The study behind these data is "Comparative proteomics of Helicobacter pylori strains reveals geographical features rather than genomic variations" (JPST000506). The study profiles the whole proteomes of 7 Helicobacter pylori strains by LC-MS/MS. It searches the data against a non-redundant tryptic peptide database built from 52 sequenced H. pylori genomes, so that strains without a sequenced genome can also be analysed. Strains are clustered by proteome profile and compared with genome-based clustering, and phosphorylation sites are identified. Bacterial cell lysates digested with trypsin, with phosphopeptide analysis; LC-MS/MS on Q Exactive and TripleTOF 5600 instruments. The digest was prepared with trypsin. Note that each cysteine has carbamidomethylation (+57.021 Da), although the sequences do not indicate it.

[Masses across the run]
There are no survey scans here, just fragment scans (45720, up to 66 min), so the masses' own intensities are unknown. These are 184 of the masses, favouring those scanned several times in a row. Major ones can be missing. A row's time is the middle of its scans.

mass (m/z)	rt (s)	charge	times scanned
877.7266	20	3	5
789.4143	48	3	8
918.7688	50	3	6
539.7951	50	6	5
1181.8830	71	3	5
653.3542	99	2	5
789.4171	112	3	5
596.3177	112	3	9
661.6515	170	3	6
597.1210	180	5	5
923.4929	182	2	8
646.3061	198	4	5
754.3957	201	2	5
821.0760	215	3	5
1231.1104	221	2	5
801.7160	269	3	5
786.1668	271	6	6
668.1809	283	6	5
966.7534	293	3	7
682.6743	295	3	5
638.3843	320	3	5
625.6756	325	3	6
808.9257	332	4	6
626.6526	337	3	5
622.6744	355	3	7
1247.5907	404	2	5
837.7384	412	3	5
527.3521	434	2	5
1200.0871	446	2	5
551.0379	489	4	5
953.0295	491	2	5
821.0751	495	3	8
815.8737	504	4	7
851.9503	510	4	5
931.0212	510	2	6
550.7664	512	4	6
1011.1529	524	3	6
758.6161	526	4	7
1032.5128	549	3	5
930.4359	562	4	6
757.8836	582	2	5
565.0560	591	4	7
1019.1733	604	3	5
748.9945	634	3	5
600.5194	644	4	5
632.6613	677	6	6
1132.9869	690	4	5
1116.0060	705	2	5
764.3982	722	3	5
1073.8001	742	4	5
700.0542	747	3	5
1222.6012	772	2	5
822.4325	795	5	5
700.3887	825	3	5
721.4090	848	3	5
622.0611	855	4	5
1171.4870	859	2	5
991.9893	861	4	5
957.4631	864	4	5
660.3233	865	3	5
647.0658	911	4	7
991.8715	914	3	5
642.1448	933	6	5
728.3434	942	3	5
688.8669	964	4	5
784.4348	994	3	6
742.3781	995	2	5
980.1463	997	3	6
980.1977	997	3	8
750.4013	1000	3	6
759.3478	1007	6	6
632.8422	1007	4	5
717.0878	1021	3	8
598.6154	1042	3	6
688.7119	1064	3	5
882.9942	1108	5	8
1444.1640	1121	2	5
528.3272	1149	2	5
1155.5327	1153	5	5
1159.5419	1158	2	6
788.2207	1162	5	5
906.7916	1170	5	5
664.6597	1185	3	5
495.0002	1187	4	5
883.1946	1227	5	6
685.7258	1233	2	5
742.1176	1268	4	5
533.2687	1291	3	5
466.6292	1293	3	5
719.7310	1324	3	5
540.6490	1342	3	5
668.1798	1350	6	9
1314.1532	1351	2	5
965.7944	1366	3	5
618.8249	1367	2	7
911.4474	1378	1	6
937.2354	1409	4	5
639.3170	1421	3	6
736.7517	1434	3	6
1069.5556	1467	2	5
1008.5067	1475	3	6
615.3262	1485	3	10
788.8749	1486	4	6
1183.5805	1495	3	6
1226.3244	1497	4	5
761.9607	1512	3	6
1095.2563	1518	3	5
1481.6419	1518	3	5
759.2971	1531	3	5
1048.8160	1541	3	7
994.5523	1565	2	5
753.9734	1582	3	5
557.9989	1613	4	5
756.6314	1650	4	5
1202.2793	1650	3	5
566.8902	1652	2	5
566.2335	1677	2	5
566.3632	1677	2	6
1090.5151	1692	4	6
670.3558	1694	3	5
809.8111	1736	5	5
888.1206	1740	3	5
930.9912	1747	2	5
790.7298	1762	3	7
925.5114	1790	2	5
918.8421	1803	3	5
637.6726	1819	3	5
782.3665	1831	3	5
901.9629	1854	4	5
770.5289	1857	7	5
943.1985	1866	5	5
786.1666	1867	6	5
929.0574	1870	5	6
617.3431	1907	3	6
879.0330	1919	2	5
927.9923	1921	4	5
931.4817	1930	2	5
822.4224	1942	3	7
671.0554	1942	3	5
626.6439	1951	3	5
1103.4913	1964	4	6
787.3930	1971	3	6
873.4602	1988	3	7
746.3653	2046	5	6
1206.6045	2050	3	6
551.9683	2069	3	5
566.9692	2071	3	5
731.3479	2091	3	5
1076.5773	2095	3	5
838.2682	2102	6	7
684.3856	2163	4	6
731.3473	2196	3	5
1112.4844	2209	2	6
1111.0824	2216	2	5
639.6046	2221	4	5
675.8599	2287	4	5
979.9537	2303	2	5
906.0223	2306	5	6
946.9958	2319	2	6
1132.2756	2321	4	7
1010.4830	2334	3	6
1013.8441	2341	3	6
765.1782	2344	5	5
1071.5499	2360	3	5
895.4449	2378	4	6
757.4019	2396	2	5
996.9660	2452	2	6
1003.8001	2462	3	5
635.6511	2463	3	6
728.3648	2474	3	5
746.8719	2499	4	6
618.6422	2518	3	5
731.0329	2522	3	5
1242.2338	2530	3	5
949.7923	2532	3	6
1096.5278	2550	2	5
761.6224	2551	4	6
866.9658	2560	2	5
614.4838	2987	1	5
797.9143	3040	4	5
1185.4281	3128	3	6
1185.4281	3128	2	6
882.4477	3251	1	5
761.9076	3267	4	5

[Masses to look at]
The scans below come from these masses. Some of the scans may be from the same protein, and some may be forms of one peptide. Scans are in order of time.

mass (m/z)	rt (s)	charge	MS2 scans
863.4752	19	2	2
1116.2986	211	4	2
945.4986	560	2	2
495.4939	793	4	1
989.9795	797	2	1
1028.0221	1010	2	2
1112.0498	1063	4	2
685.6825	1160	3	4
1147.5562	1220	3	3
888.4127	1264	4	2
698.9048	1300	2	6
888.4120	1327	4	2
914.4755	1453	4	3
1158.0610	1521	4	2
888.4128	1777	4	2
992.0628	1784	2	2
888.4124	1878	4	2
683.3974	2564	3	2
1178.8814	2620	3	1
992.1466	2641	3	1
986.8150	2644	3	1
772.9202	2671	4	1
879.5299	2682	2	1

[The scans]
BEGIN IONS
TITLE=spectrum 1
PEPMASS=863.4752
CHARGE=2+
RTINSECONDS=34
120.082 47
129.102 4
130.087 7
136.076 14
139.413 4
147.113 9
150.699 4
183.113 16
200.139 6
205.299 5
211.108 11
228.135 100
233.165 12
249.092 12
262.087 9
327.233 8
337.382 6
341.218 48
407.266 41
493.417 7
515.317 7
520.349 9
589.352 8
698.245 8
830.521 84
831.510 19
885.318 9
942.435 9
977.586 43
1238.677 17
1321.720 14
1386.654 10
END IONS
Fragment matches: 147.113: y1 | 407.266: y3 | 520.349: y4 | 830.521: y7 | 977.586: y8 | 1238.677: y10 | 228.135: b2 | 341.218: b3 | 129.102: y1-H2O | 130.087: y1-NH3 | 211.108: b2-NH3 | 200.139: a2 | 262.087: int. NM(ox) | 120.082: imm(F)
Likeliest peptide: INLFNM(ox)FPNVIFLK (moderate, 65%) / INLFNM(ox)FPNVIFIK (very low, 35%)
From: DUF1523 domain-containing protein (C2R72_00290, A0A2T6VYL2)

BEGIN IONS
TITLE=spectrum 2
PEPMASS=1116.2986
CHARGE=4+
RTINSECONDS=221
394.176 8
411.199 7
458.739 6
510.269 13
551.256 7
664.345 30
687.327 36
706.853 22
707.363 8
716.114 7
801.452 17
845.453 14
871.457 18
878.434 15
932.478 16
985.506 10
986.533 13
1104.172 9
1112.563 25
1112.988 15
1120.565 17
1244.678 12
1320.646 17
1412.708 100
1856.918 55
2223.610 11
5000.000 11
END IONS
Fragment matches: 687.327: y6 | 871.457: y8 | 1412.708: y13 | 706.853: y13++ | 801.452: b7
Likeliest peptide: EILFANLETADNYYSSLQSEHINSPLVPEAMLALGQAHM(ox)K as its M+1 isotope (low, 45%) / EILFANLETADN(deam)YYSSLQSEHINSPLVPEAMLALGQAHM(ox)K (very low, 5%)
From: Outer membrane protein assembly factor BamD (bamD, O25930), if the peptide is right

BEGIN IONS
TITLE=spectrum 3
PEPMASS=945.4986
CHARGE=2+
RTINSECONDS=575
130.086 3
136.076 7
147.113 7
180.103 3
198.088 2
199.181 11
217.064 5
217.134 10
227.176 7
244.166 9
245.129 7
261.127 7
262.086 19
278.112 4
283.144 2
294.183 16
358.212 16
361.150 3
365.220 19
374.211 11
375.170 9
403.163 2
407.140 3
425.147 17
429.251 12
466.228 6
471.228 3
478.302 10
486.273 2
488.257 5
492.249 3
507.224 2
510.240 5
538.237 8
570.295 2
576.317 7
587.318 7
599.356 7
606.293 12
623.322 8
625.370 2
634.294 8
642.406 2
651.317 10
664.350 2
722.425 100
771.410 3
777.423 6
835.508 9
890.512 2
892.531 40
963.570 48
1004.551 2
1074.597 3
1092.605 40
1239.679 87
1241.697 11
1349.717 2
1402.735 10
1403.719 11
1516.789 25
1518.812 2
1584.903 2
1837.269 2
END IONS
Fragment matches: 147.113: y1 | 294.183: y2 | 365.220: y3 | 478.302: y4 | 625.370: y5 | 722.425: y6 | 835.508: y7 | 892.531: y8 | 963.570: y9 | 1092.605: y10 | 1239.679: y11 | 1402.735: y12 | 1516.789: y13 | 227.176: b2 | 374.211: b3 | 488.257: b4 | 651.317: b5 | 130.086: y1-NH3 | 1074.597: y10-H2O | 471.228: b4-NH3 | 587.318: b5-CH4SO | 634.294: b5-NH3 | 199.181: a2 | 623.322: a5 | 217.134: int. PF-CO | 245.129: int. PF | 261.127: int. LM(ox) | 262.086: int. M(ox)N | 278.112: int. NY | 358.212: int. LPF | 375.170: int. LM(ox)N | 425.147: int. M(ox)NY | 429.251: int. PFLA | 538.237: int. LM(ox)NY | 576.317: int. PFLAF | 136.076: imm(Y)
Likeliest peptide: ILM(ox)NYFEAGLPFLAFK (very high, 99%)
From: Ribonucleoside-diphosphate reductase subunit alpha (nrdA, P55982)

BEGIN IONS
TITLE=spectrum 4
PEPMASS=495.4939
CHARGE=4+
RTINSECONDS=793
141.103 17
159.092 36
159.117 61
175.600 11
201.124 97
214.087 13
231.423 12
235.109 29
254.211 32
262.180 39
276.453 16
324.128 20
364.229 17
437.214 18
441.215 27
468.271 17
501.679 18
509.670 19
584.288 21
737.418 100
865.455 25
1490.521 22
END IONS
Fragment matches: 441.215: y3 | 324.128: b3 | 437.214: b4 | 584.288: b5 | 865.455: b8 | 159.092: imm(W)
Likeliest peptide: AHDLFPALWVCDLFM(ox)K (high, 90%)
From: a variant or close relative of Ribonucleoside-diphosphate reductase subunit alpha (nrdA, P55982)

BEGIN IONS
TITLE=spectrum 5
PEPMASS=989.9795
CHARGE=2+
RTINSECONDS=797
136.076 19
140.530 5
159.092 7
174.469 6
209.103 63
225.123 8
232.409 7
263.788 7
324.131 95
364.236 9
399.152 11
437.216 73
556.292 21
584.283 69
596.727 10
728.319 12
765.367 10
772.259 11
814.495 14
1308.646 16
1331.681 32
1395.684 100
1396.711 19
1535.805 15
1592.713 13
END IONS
Same neutral mass as scan 4, in a different charge state and at about the same time. The peaks in common include scan 4's b3, b4 and b5.
Fragment matches: 1395.684: y11 | 209.103: b2 | 324.131: b3 | 437.216: b4 | 584.283: b5 | 765.367: y6-CH4SO | 1331.681: y11-CH4SO | 556.292: a5 | 159.092: imm(W)
Likeliest peptide: AHDLFPALWVCDLFM(ox)K (high, 90%)
From: a variant or close relative of Ribonucleoside-diphosphate reductase subunit alpha (nrdA, P55982)

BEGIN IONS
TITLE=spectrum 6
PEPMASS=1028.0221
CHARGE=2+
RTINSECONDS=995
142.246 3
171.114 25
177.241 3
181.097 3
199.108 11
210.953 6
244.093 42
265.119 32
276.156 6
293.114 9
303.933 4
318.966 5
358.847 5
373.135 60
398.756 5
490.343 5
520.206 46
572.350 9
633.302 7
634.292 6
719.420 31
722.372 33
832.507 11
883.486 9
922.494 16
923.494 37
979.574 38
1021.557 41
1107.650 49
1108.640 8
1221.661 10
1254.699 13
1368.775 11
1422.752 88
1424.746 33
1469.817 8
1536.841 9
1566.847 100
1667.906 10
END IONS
Fragment matches: 276.156: y2 | 722.372: y6 | 922.494: y8 | 1021.557: y9 | 1422.752: y13 | 244.093: b2 | 373.135: b3 | 520.206: b4 | 171.114: int. LG
Likeliest peptide: DQEFISNSIVSLGEFIEK (very high, 99%)
From: Outer membrane protein assembly factor BamD (bamD, O25930)

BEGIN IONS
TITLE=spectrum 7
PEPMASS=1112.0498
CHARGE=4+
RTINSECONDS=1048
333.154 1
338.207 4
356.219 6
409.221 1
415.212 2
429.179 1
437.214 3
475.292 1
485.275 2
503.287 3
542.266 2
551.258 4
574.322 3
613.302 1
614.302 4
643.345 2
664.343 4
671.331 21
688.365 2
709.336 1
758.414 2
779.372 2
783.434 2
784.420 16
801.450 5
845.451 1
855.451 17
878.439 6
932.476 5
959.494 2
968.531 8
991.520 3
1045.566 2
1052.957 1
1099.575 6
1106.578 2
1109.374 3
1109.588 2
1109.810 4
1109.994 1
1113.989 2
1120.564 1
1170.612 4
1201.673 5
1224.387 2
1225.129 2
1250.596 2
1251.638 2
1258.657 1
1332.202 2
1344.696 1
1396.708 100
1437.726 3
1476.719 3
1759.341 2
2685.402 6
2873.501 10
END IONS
Fragment matches: 415.212: y3 | 614.302: y5 | 671.331: y6 | 784.420: y7 | 855.451: y8 | 968.531: y9 | 1099.575: y10 | 1170.612: y11 | 1396.708: y13 | 356.219: b3 | 503.287: b4 | 574.322: b5 | 688.365: b6 | 801.450: b7 | 338.207: b3-H2O | 485.275: b4-H2O | 783.434: b7-H2O | 475.292: a4 | 333.154: int. FAN | 429.179: int. PEAM | 542.266: int. PEAML | 613.302: int. PEAMLA
Likeliest peptide: EILFANLETADNYYSSLQSEHINSPLVPEAMLALGQAHMK (high, 90%)
From: Outer membrane protein assembly factor BamD (bamD, O25930)

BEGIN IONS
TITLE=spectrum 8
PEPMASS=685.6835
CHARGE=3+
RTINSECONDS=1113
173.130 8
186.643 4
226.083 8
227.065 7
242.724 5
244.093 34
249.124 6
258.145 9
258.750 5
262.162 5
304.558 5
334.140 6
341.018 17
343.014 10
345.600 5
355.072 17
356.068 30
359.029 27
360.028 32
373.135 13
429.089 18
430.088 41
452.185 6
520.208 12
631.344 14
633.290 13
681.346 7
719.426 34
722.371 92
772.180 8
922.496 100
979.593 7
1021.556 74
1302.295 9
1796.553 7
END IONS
Same neutral mass as scan 6, in a different charge state, but 2 min later. Shared peaks include that scan's b2, b3, b4, y6, y8 and y9.
Fragment matches: 722.371: y6 | 922.496: y8 | 1021.556: y9 | 244.093: b2 | 373.135: b3 | 520.208: b4 | 633.290: b5 | 258.145: y2-H2O | 226.083: b2-H2O | 227.065: b2-NH3 | 334.140: int. GEF
Likeliest peptide: DQEFISNSIVSLGEFIEK (high, 90%)
From: Outer membrane protein assembly factor BamD (bamD, O25930)

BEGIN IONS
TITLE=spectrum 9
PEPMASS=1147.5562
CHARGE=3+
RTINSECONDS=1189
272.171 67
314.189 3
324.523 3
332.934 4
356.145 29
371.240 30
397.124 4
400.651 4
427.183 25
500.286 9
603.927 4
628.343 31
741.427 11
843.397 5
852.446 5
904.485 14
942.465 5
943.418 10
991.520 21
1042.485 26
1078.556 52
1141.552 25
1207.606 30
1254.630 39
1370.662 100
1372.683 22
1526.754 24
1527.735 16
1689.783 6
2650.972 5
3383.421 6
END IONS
Fragment matches: 272.171: y2 | 371.240: y3 | 500.286: y4 | 628.343: y5 | 741.427: y6 | 904.485: y7 | 991.520: y8 | 1078.556: y9 | 1207.606: y10 | 1370.662: y11 | 1526.754: y13 | 943.418: b8 | 1042.485: b9 | 1141.552: b10 | 1254.630: b11 | 1527.735: y26-NH3++ | 356.145: int. PEE | 427.183: int. APEE
Likeliest peptide: AQIGEWEEVVIAPEEAYGVYESSYLQEVPR (very high, 99%)
From: Peptidyl-prolyl cis-trans isomerase (HK440_06245, A0A439CBQ8)

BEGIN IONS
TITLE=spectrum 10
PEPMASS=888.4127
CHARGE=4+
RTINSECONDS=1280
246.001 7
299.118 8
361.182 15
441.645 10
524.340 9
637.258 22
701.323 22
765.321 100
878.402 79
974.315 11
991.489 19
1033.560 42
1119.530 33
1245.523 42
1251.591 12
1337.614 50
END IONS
Fragment matches: 361.182: y3 | 637.258: y5 | 765.321: y6 | 878.402: y7 | 991.489: y8 | 1119.530: y9 | 1337.614: y11 | 1245.523: b10 | 701.323: y6-CH4SO
Likeliest peptide: DNETFHLMEQLATQGAEANISMQLIQM(ox)EGER (high, 90%)
From: Signal peptidase I (lepB, A0AAE7ART3)

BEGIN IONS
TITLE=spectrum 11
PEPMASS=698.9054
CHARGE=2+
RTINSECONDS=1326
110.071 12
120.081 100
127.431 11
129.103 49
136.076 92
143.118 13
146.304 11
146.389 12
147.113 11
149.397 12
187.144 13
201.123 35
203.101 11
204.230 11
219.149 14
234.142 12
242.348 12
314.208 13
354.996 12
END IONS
Fragment matches: none
Likeliest peptide: not identified

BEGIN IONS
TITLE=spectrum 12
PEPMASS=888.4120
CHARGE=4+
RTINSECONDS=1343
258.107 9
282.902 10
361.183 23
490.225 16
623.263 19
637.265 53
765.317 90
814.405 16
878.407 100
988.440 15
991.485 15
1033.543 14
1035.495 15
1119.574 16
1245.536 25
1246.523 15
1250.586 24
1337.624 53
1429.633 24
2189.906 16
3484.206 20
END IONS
Same precursor as scan 10. Shared peaks include that scan's b10, y3, y5, y6, y7, y8 and y11.
Fragment matches: 361.183: y3 | 490.225: y4 | 637.265: y5 | 765.317: y6 | 878.407: y7 | 991.485: y8 | 1250.586: y10 | 1337.624: y11 | 1245.536: b10 | 623.263: b10++ | 1429.633: b12 | 814.405: y7-CH4SO | 258.107: int. EQ
Likeliest peptide: DNETFHLMEQLATQGAEANISMQLIQM(ox)EGER (high, 90%)
From: Signal peptidase I (lepB, A0AAE7ART3)

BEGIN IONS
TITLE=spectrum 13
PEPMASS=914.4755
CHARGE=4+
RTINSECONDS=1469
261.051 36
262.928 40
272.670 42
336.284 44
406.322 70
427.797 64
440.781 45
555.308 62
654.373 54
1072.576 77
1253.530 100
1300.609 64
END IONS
Fragment matches: 1072.576: y9 | 555.308: b6 | 654.373: b7
Likeliest peptide: VAIGDVVIILAYASM(ox)NEDEINAHKPCIVLVDEK (low, 60%)
From: a variant or close relative of Aspartate 1-decarboxylase (panD, A0A7K1NZQ8), if the peptide is right

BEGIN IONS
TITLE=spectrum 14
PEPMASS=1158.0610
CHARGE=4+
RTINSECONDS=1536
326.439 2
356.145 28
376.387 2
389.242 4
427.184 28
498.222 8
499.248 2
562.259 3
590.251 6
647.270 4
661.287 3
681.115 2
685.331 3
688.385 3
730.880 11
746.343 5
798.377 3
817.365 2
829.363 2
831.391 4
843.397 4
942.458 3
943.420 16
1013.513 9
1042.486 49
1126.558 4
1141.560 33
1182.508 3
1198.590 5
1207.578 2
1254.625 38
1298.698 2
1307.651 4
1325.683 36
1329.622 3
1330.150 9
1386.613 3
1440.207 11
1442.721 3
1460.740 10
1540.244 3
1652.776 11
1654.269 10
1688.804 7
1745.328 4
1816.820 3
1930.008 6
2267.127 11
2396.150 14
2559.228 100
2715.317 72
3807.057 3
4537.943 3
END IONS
Against scan 9, this peptide measures about 1188.57 Da heavier. Shared peaks include scan 9's b8, b9, b10 and b11. Moved by the same mass: scan 9's y2 to 1460.740 (y12 here), y6 to 1930.008 (y16 here), y9 to 2267.127 (y19 here), y10 to 2396.150 (y20 here), y11 to 2559.228 (y21 here).
Fragment matches: 389.242: y3 | 688.385: y6 | 1207.578: y10 | 1460.740: y12 | 730.880: y12++ | 1930.008: y16 | 2267.127: y19 | 2396.150: y20 | 1198.590: y20++ | 2559.228: y21 | 2715.317: y23 | 1652.776: y28++ | 499.248: b5 | 685.331: b6 | 943.420: b8 | 1042.486: b9 | 1141.560: b10 | 1254.625: b11 | 1325.683: b12 | 1442.721: y12-H2O | 1307.651: b12-H2O | 356.145: int. PEE | 427.184: int. APEE | 647.270: int. PEEAYG
Likeliest peptide: AQIGEWEEVVIAPEEAYGVYESSYLQEVPRDQFEGIELEK (high, 90%)
From: Peptidyl-prolyl cis-trans isomerase (HK440_06245, A0A439CBQ8)

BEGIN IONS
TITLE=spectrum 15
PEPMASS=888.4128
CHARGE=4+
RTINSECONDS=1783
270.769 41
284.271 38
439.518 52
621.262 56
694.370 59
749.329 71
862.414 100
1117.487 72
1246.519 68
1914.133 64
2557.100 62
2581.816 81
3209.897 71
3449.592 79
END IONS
Fragment matches: 621.262: y5 | 749.329: y6 | 862.414: y7
Likeliest peptide: DNETFHLM(ox)EQLATQGAEANISMQLIQMEGER (very low, 35%) / DNETFHLMEQLATQGAEANISM(ox)QLIQMEGER (very low, 25%)
From: Signal peptidase I (lepB, A0AAE7ART3), if the peptide is right

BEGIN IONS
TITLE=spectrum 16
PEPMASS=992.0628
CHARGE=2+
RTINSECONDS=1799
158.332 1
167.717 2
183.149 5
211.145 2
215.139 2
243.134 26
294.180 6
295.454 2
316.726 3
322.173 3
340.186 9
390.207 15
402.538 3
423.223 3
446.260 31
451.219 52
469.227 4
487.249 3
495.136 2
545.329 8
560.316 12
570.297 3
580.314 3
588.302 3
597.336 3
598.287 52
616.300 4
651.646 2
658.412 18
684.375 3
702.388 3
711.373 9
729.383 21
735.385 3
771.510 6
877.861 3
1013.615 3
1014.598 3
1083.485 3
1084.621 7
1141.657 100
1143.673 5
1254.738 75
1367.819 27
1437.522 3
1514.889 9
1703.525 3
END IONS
Fragment matches: 446.260: y4 | 545.329: y5 | 658.412: y6 | 1084.621: y10 | 1141.657: y11 | 1254.738: y12 | 1367.819: y13 | 1514.889: y14 | 340.186: b3 | 469.227: b4 | 616.300: b5 | 729.383: b6 | 322.173: b3-H2O | 451.219: b4-H2O | 598.287: b5-H2O | 711.373: b6-H2O | 588.302: a5 | 183.149: int. PL-CO | 211.145: int. PL | 215.139: int. LE-CO | 243.134: int. LE
Likeliest peptide: EPLEFIIGANQIIVGLEK (very high, 99%)
From: a variant or close relative of Peptidyl-prolyl cis-trans isomerase (HK440_06245, A0A439CBQ8)

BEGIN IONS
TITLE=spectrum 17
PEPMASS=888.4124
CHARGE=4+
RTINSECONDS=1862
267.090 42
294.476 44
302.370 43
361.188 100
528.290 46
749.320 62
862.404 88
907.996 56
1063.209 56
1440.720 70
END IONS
Fragment matches: 361.188: y3 | 749.320: y6 | 862.404: y7
Likeliest peptide: DNETFHLMEQLATQGAEANISM(ox)QLIQMEGER (very low, 30%) / DNETFHLM(ox)EQLATQGAEANISMQLIQMEGER (very low, 30%)
From: Signal peptidase I (lepB, A0AAE7ART3), if the peptide is right

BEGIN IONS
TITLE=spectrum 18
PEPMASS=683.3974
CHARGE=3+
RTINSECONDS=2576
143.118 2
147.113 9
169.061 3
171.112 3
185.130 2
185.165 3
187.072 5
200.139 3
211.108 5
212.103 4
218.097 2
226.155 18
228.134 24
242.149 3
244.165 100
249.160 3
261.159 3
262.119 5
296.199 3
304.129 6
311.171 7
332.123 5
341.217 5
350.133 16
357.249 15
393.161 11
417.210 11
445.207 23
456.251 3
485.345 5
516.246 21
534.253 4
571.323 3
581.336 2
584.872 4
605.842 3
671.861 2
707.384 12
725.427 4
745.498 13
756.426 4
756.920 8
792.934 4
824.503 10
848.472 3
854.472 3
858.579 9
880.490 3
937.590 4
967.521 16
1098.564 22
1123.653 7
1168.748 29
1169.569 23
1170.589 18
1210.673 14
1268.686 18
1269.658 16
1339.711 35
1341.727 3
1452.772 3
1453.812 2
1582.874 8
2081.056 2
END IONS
Fragment matches: 147.113: y1 | 357.249: y3 | 485.345: y4 | 745.498: y6 | 858.579: y7 | 1168.748: y10 | 584.872: y10++ | 854.472: y14++ | 228.134: b2 | 341.217: b3 | 211.108: b2-NH3 | 200.139: a2
Likeliest peptide: INLFNMFPNVIFLKPLK (moderate, 70%) / INLFNMFPNVIFIKPLK (very low, 25%) / INLFNMFPNVIFLKLPK (very low, 5%)
From: DUF1523 domain-containing protein (C2R72_00290, A0A2T6VYL2)
Another precursor seems to contribute: EGYLAVAMSGEIVLRPDPK [z=3] - 187.072: b2 | 244.165: y2 | 350.133: b3 | 534.253: b5 | 725.427: y6 | 824.503: y7 | 1123.653: y10 | 1210.673: y11 | 1341.727: y12

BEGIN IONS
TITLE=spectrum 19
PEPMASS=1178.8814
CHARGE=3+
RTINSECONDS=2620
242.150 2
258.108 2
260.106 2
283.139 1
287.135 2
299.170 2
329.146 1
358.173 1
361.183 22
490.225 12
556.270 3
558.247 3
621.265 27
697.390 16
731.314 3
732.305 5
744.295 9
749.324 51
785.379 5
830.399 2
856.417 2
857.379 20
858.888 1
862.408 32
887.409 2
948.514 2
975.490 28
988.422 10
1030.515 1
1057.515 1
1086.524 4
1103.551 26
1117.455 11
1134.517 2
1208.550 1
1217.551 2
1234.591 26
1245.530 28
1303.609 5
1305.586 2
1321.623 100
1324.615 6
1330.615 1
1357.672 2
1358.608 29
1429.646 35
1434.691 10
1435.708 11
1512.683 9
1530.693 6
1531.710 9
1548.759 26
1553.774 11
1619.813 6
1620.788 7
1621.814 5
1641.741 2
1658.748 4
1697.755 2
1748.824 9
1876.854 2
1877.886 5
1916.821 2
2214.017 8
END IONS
Compared with scan 12, this peptide measures about 16.00 Da lighter. Shared peaks include that scan's b10, b12, y3 and y4. Moved by the same mass: that scan's y5 to 621.265, y6 to 749.324, y7 to 862.408, y8 to 975.490, y10 to 1234.591.
Fragment matches: 361.183: y3 | 490.225: y4 | 621.265: y5 | 749.324: y6 | 862.408: y7 | 975.490: y8 | 1103.551: y9 | 1234.591: y10 | 1321.623: y11 | 1434.691: y12 | 1548.759: y13 | 1748.824: y15 | 744.295: b6 | 857.379: b7 | 988.422: b8 | 1117.455: b9 | 1245.530: b10 | 1358.608: b11 | 1429.646: b12 | 1530.693: b13 | 1658.748: b14 | 2214.017: b20 | 287.135: y2-NH3 | 731.314: y6-H2O | 732.305: y6-NH3 | 1086.524: y9-NH3 | 1217.551: y10-NH3 | 1303.609: y11-H2O | 1531.710: y13-NH3 | 1330.615: y24-H2O++ | 1512.683: b13-H2O | 1641.741: b14-NH3 | 1697.755: b15-H2O | 242.150: int. QL | 258.108: int. EQ | 260.106: int. MQ | 299.170: int. ANI | 329.146: int. GAEA | 358.173: int. ATQG
Likeliest peptide: DNETFHLMEQLATQGAEANISMQLIQMEGER (very high, 99%)
From: Signal peptidase I (lepB, A0AAE7ART3)

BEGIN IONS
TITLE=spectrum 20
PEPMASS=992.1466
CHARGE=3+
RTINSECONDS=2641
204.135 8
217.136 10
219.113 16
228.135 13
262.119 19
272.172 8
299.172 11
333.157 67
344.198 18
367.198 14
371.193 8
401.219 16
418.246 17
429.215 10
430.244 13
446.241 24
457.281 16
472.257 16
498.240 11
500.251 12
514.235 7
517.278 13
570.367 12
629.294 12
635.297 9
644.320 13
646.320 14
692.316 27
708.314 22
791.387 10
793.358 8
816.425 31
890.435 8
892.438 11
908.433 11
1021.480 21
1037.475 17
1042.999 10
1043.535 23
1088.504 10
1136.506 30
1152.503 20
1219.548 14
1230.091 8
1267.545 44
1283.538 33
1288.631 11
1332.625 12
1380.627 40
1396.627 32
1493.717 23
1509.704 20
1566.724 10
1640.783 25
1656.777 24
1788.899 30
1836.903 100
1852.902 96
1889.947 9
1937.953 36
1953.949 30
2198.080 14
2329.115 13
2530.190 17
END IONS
Fragment matches: 204.135: y2 | 367.198: y3 | 498.240: y4 | 635.297: y5 | 692.316: y6 | 791.387: y7 | 892.438: y8 | 1021.480: y9 | 1136.506: y10 | 1267.545: y11 | 1380.627: y12 | 1493.717: y13 | 1640.783: y14 | 1836.903: y16 | 1937.953: y17 | 1042.999: y18++ | 2198.080: y19 | 2329.115: y20 | 219.113: b2 | 333.157: b3 | 446.241: b4 | 517.278: b5 | 646.320: b6 | 1037.475: b9 | 1953.949: b17 | 429.215: b4-NH3 | 500.251: b5-NH3 | 629.294: b6-NH3 | 1889.947: b17-CH4SO | 1230.091: b22-H2O++ | 418.246: a4 | 228.135: int. NL | 262.119: int. FN | 299.172: int. NLA | 344.198: int. PVF | 457.281: int. PVFL | 570.367: int. PVFLL
Likeliest peptide: AFNLAEMLM(ox)TPVFLLMDETVGHMYGK (moderate, 80%) / AFNLAEM(ox)LMTPVFLLMDETVGHMYGK (very low, 10%) / AFNLAEMLMTPVFLLM(ox)DETVGHMYGK (very low, 10%)
From: 2-oxoglutarate synthase subunit alpha (HGK51_02895, A0ABD7CBN9)

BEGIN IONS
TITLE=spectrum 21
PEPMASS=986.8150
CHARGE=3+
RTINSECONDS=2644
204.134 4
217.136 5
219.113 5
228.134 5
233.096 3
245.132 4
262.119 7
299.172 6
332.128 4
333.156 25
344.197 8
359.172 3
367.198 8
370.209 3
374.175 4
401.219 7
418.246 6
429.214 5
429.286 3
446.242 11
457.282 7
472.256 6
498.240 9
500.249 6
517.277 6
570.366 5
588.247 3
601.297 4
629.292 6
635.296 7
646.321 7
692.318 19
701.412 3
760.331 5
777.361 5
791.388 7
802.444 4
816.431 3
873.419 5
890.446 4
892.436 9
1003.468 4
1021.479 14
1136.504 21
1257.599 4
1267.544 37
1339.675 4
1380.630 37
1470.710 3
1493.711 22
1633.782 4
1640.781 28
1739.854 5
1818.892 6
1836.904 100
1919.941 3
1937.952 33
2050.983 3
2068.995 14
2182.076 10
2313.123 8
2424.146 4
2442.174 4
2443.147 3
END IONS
Fragment matches: 204.134: y2 | 367.198: y3 | 498.240: y4 | 635.296: y5 | 692.318: y6 | 791.388: y7 | 892.436: y8 | 1136.504: y10 | 1267.544: y11 | 1380.630: y12 | 1493.711: y13 | 1640.781: y14 | 1739.854: y15 | 1836.904: y16 | 2068.995: y18 | 2182.076: y19 | 2313.123: y20 | 2442.174: y21 | 219.113: b2 | 333.156: b3 | 446.242: b4 | 517.277: b5 | 646.321: b6 | 777.361: b7 | 890.446: b8 | 1021.479: b9 | 1937.952: b17 | 1818.892: y16-H2O | 2050.983: y18-H2O | 2424.146: y21-H2O | 429.214: b4-NH3 | 500.249: b5-NH3 | 629.292: b6-NH3 | 760.331: b7-NH3 | 873.419: b8-NH3 | 1003.468: b9-H2O | 1919.941: b17-H2O | 418.246: a4 | 217.136: int. ML-CO | 228.134: int. NL | 233.096: int. MT | 245.132: int. ML | 262.119: int. FN | 299.172: int. NLA | 332.128: int. AEM | 344.197: int. PVF | 374.175: int. EML | 457.282: int. PVFL | 570.366: int. PVFLL
Likeliest peptide: AFNLAEMLMTPVFLLMDETVGHMYGK (very high, 99%)
From: 2-oxoglutarate synthase subunit alpha (HGK51_02895, A0ABD7CBN9)

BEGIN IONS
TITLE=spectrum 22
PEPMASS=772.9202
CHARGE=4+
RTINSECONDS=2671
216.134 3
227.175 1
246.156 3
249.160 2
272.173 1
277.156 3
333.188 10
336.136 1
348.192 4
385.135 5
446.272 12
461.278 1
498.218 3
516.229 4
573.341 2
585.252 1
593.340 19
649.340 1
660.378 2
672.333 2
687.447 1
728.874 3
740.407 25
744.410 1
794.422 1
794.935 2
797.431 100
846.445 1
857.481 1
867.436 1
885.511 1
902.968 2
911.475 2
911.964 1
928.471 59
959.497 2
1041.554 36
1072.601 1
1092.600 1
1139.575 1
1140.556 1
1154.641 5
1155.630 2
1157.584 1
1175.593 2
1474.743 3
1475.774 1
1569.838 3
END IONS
Fragment matches: 246.156: y2 | 333.188: y3 | 446.272: y4 | 593.340: y5 | 740.407: y6 | 797.431: y7 | 928.471: y8 | 1041.554: y9 | 1154.641: y10 | 516.229: b5 | 1175.593: b11 | 794.422: b14++ | 911.475: b16++ | 385.135: b4-H2O | 498.218: b5-H2O | 585.252: b6-H2O | 1157.584: b11-H2O | 672.333: b12-H2O++ | 728.874: b13-H2O++ | 1569.838: b14-H2O | 867.436: b15-NH3++ | 902.968: b16-NH3++ | 959.497: b17-NH3++ | 216.134: int. SK | 227.175: int. IL | 249.160: int. LY-CO | 277.156: int. LY | 336.136: int. MGF | 348.192: int. IFS | 461.278: int. ILYA | 744.410: int. PIFSWI
Likeliest peptide: ESADISKPIFSWILYALLLMGFFISAR (very high, 99%)
From: a variant or close relative of DUF1523 domain-containing protein (C2R72_00290, A0A2T6VYL2)

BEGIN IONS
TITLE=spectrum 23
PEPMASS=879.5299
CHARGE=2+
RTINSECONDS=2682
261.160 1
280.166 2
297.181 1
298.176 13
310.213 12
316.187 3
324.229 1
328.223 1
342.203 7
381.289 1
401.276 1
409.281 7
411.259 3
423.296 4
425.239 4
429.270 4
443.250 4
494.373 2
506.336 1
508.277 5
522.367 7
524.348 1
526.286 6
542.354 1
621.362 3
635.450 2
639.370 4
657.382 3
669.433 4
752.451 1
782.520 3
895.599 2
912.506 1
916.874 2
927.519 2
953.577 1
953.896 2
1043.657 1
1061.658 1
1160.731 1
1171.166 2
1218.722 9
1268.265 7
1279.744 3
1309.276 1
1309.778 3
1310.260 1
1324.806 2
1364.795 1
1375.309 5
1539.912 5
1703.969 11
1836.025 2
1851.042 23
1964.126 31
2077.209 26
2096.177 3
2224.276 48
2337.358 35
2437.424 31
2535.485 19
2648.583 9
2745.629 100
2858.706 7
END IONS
Fragment matches: 261.160: y2 | 324.229: b3 | 411.259: b4 | 524.348: b5 | 506.336: b5-H2O
Likeliest peptide: LLPSLENLLKTFKNK (high, 90%)
From: a variant or close relative of Fumarate hydratase class II (fumC, Q9ZJQ9)

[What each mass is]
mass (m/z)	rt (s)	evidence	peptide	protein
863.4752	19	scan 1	INLFNM(ox)FPNVIFLK (I or L uncertain)	DUF1523 domain-containing protein (A0A2T6VYL2)
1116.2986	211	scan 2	EILFANLETADNYYSSLQSEHINSPLVPEAMLALGQAHM(ox)K as its M+1 isotope (only a guess)	bamD, if the peptide is right
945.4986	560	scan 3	ILM(ox)NYFEAGLPFLAFK	nrdA
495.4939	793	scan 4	AHDLFPALWVCDLFM(ox)K	a variant or close relative of nrdA
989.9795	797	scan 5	AHDLFPALWVCDLFM(ox)K	a variant or close relative of nrdA
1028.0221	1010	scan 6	DQEFISNSIVSLGEFIEK	bamD
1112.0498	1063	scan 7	EILFANLETADNYYSSLQSEHINSPLVPEAMLALGQAHMK	bamD
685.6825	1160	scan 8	DQEFISNSIVSLGEFIEK	bamD
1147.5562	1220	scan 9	AQIGEWEEVVIAPEEAYGVYESSYLQEVPR	Peptidyl-prolyl cis-trans isomerase (A0A439CBQ8)
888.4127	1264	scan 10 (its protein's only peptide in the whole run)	DNETFHLMEQLATQGAEANISMQLIQM(ox)EGER	lepB (rests on one peptide)
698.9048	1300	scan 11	unknown	-
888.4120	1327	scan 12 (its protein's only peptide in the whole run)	DNETFHLMEQLATQGAEANISMQLIQM(ox)EGER	lepB (rests on one peptide)
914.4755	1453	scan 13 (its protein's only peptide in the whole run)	VAIGDVVIILAYASM(ox)NEDEINAHKPCIVLVDEK (uncertain)	a variant or close relative of panD, if the peptide is right (rests on one peptide)
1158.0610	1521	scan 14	AQIGEWEEVVIAPEEAYGVYESSYLQEVPRDQFEGIELEK	Peptidyl-prolyl cis-trans isomerase (A0A439CBQ8)
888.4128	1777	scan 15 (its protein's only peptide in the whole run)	DNETFHLM(ox)EQLATQGAEANISMQLIQMEGER (only a guess)	lepB, if the peptide is right (rests on one peptide)
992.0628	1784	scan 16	EPLEFIIGANQIIVGLEK	a variant or close relative of Peptidyl-prolyl cis-trans isomerase (A0A439CBQ8)
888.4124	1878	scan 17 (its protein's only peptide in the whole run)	DNETFHLMEQLATQGAEANISM(ox)QLIQMEGER (only a guess)	lepB, if the peptide is right (rests on one peptide)
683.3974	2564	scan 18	INLFNMFPNVIFLKPLK (I or L uncertain)	DUF1523 domain-containing protein (A0A2T6VYL2)
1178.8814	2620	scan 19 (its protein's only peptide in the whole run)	DNETFHLMEQLATQGAEANISMQLIQMEGER	lepB (rests on one peptide)
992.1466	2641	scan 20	AFNLAEMLM(ox)TPVFLLMDETVGHMYGK (site uncertain)	2-oxoglutarate synthase subunit alpha (A0ABD7CBN9)
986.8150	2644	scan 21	AFNLAEMLMTPVFLLMDETVGHMYGK	2-oxoglutarate synthase subunit alpha (A0ABD7CBN9)
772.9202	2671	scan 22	ESADISKPIFSWILYALLLMGFFISAR	a variant or close relative of DUF1523 domain-containing protein (A0A2T6VYL2)
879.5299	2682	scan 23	LLPSLENLLKTFKNK	a variant or close relative of fumC

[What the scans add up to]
- Scans 1, 18 and 22: 3 peptides of DUF1523 domain-containing protein (C2R72_00290, A0A2T6VYL2) or of its close relatives.
- Scans 3, 4 and 5: 2 peptides of Ribonucleoside-diphosphate reductase subunit alpha (nrdA, P55982) or of its close relatives.
- Scans 6, 7 and 8: 2 peptides of Outer membrane protein assembly factor BamD (bamD, O25930). These scans cover residues 47-86 and 131-148 of its 220 residues. Scan 2 may belong here too.
- Scans 9, 14 and 16: 3 peptides of Peptidyl-prolyl cis-trans isomerase (HK440_06245, A0A439CBQ8) or of its close relatives.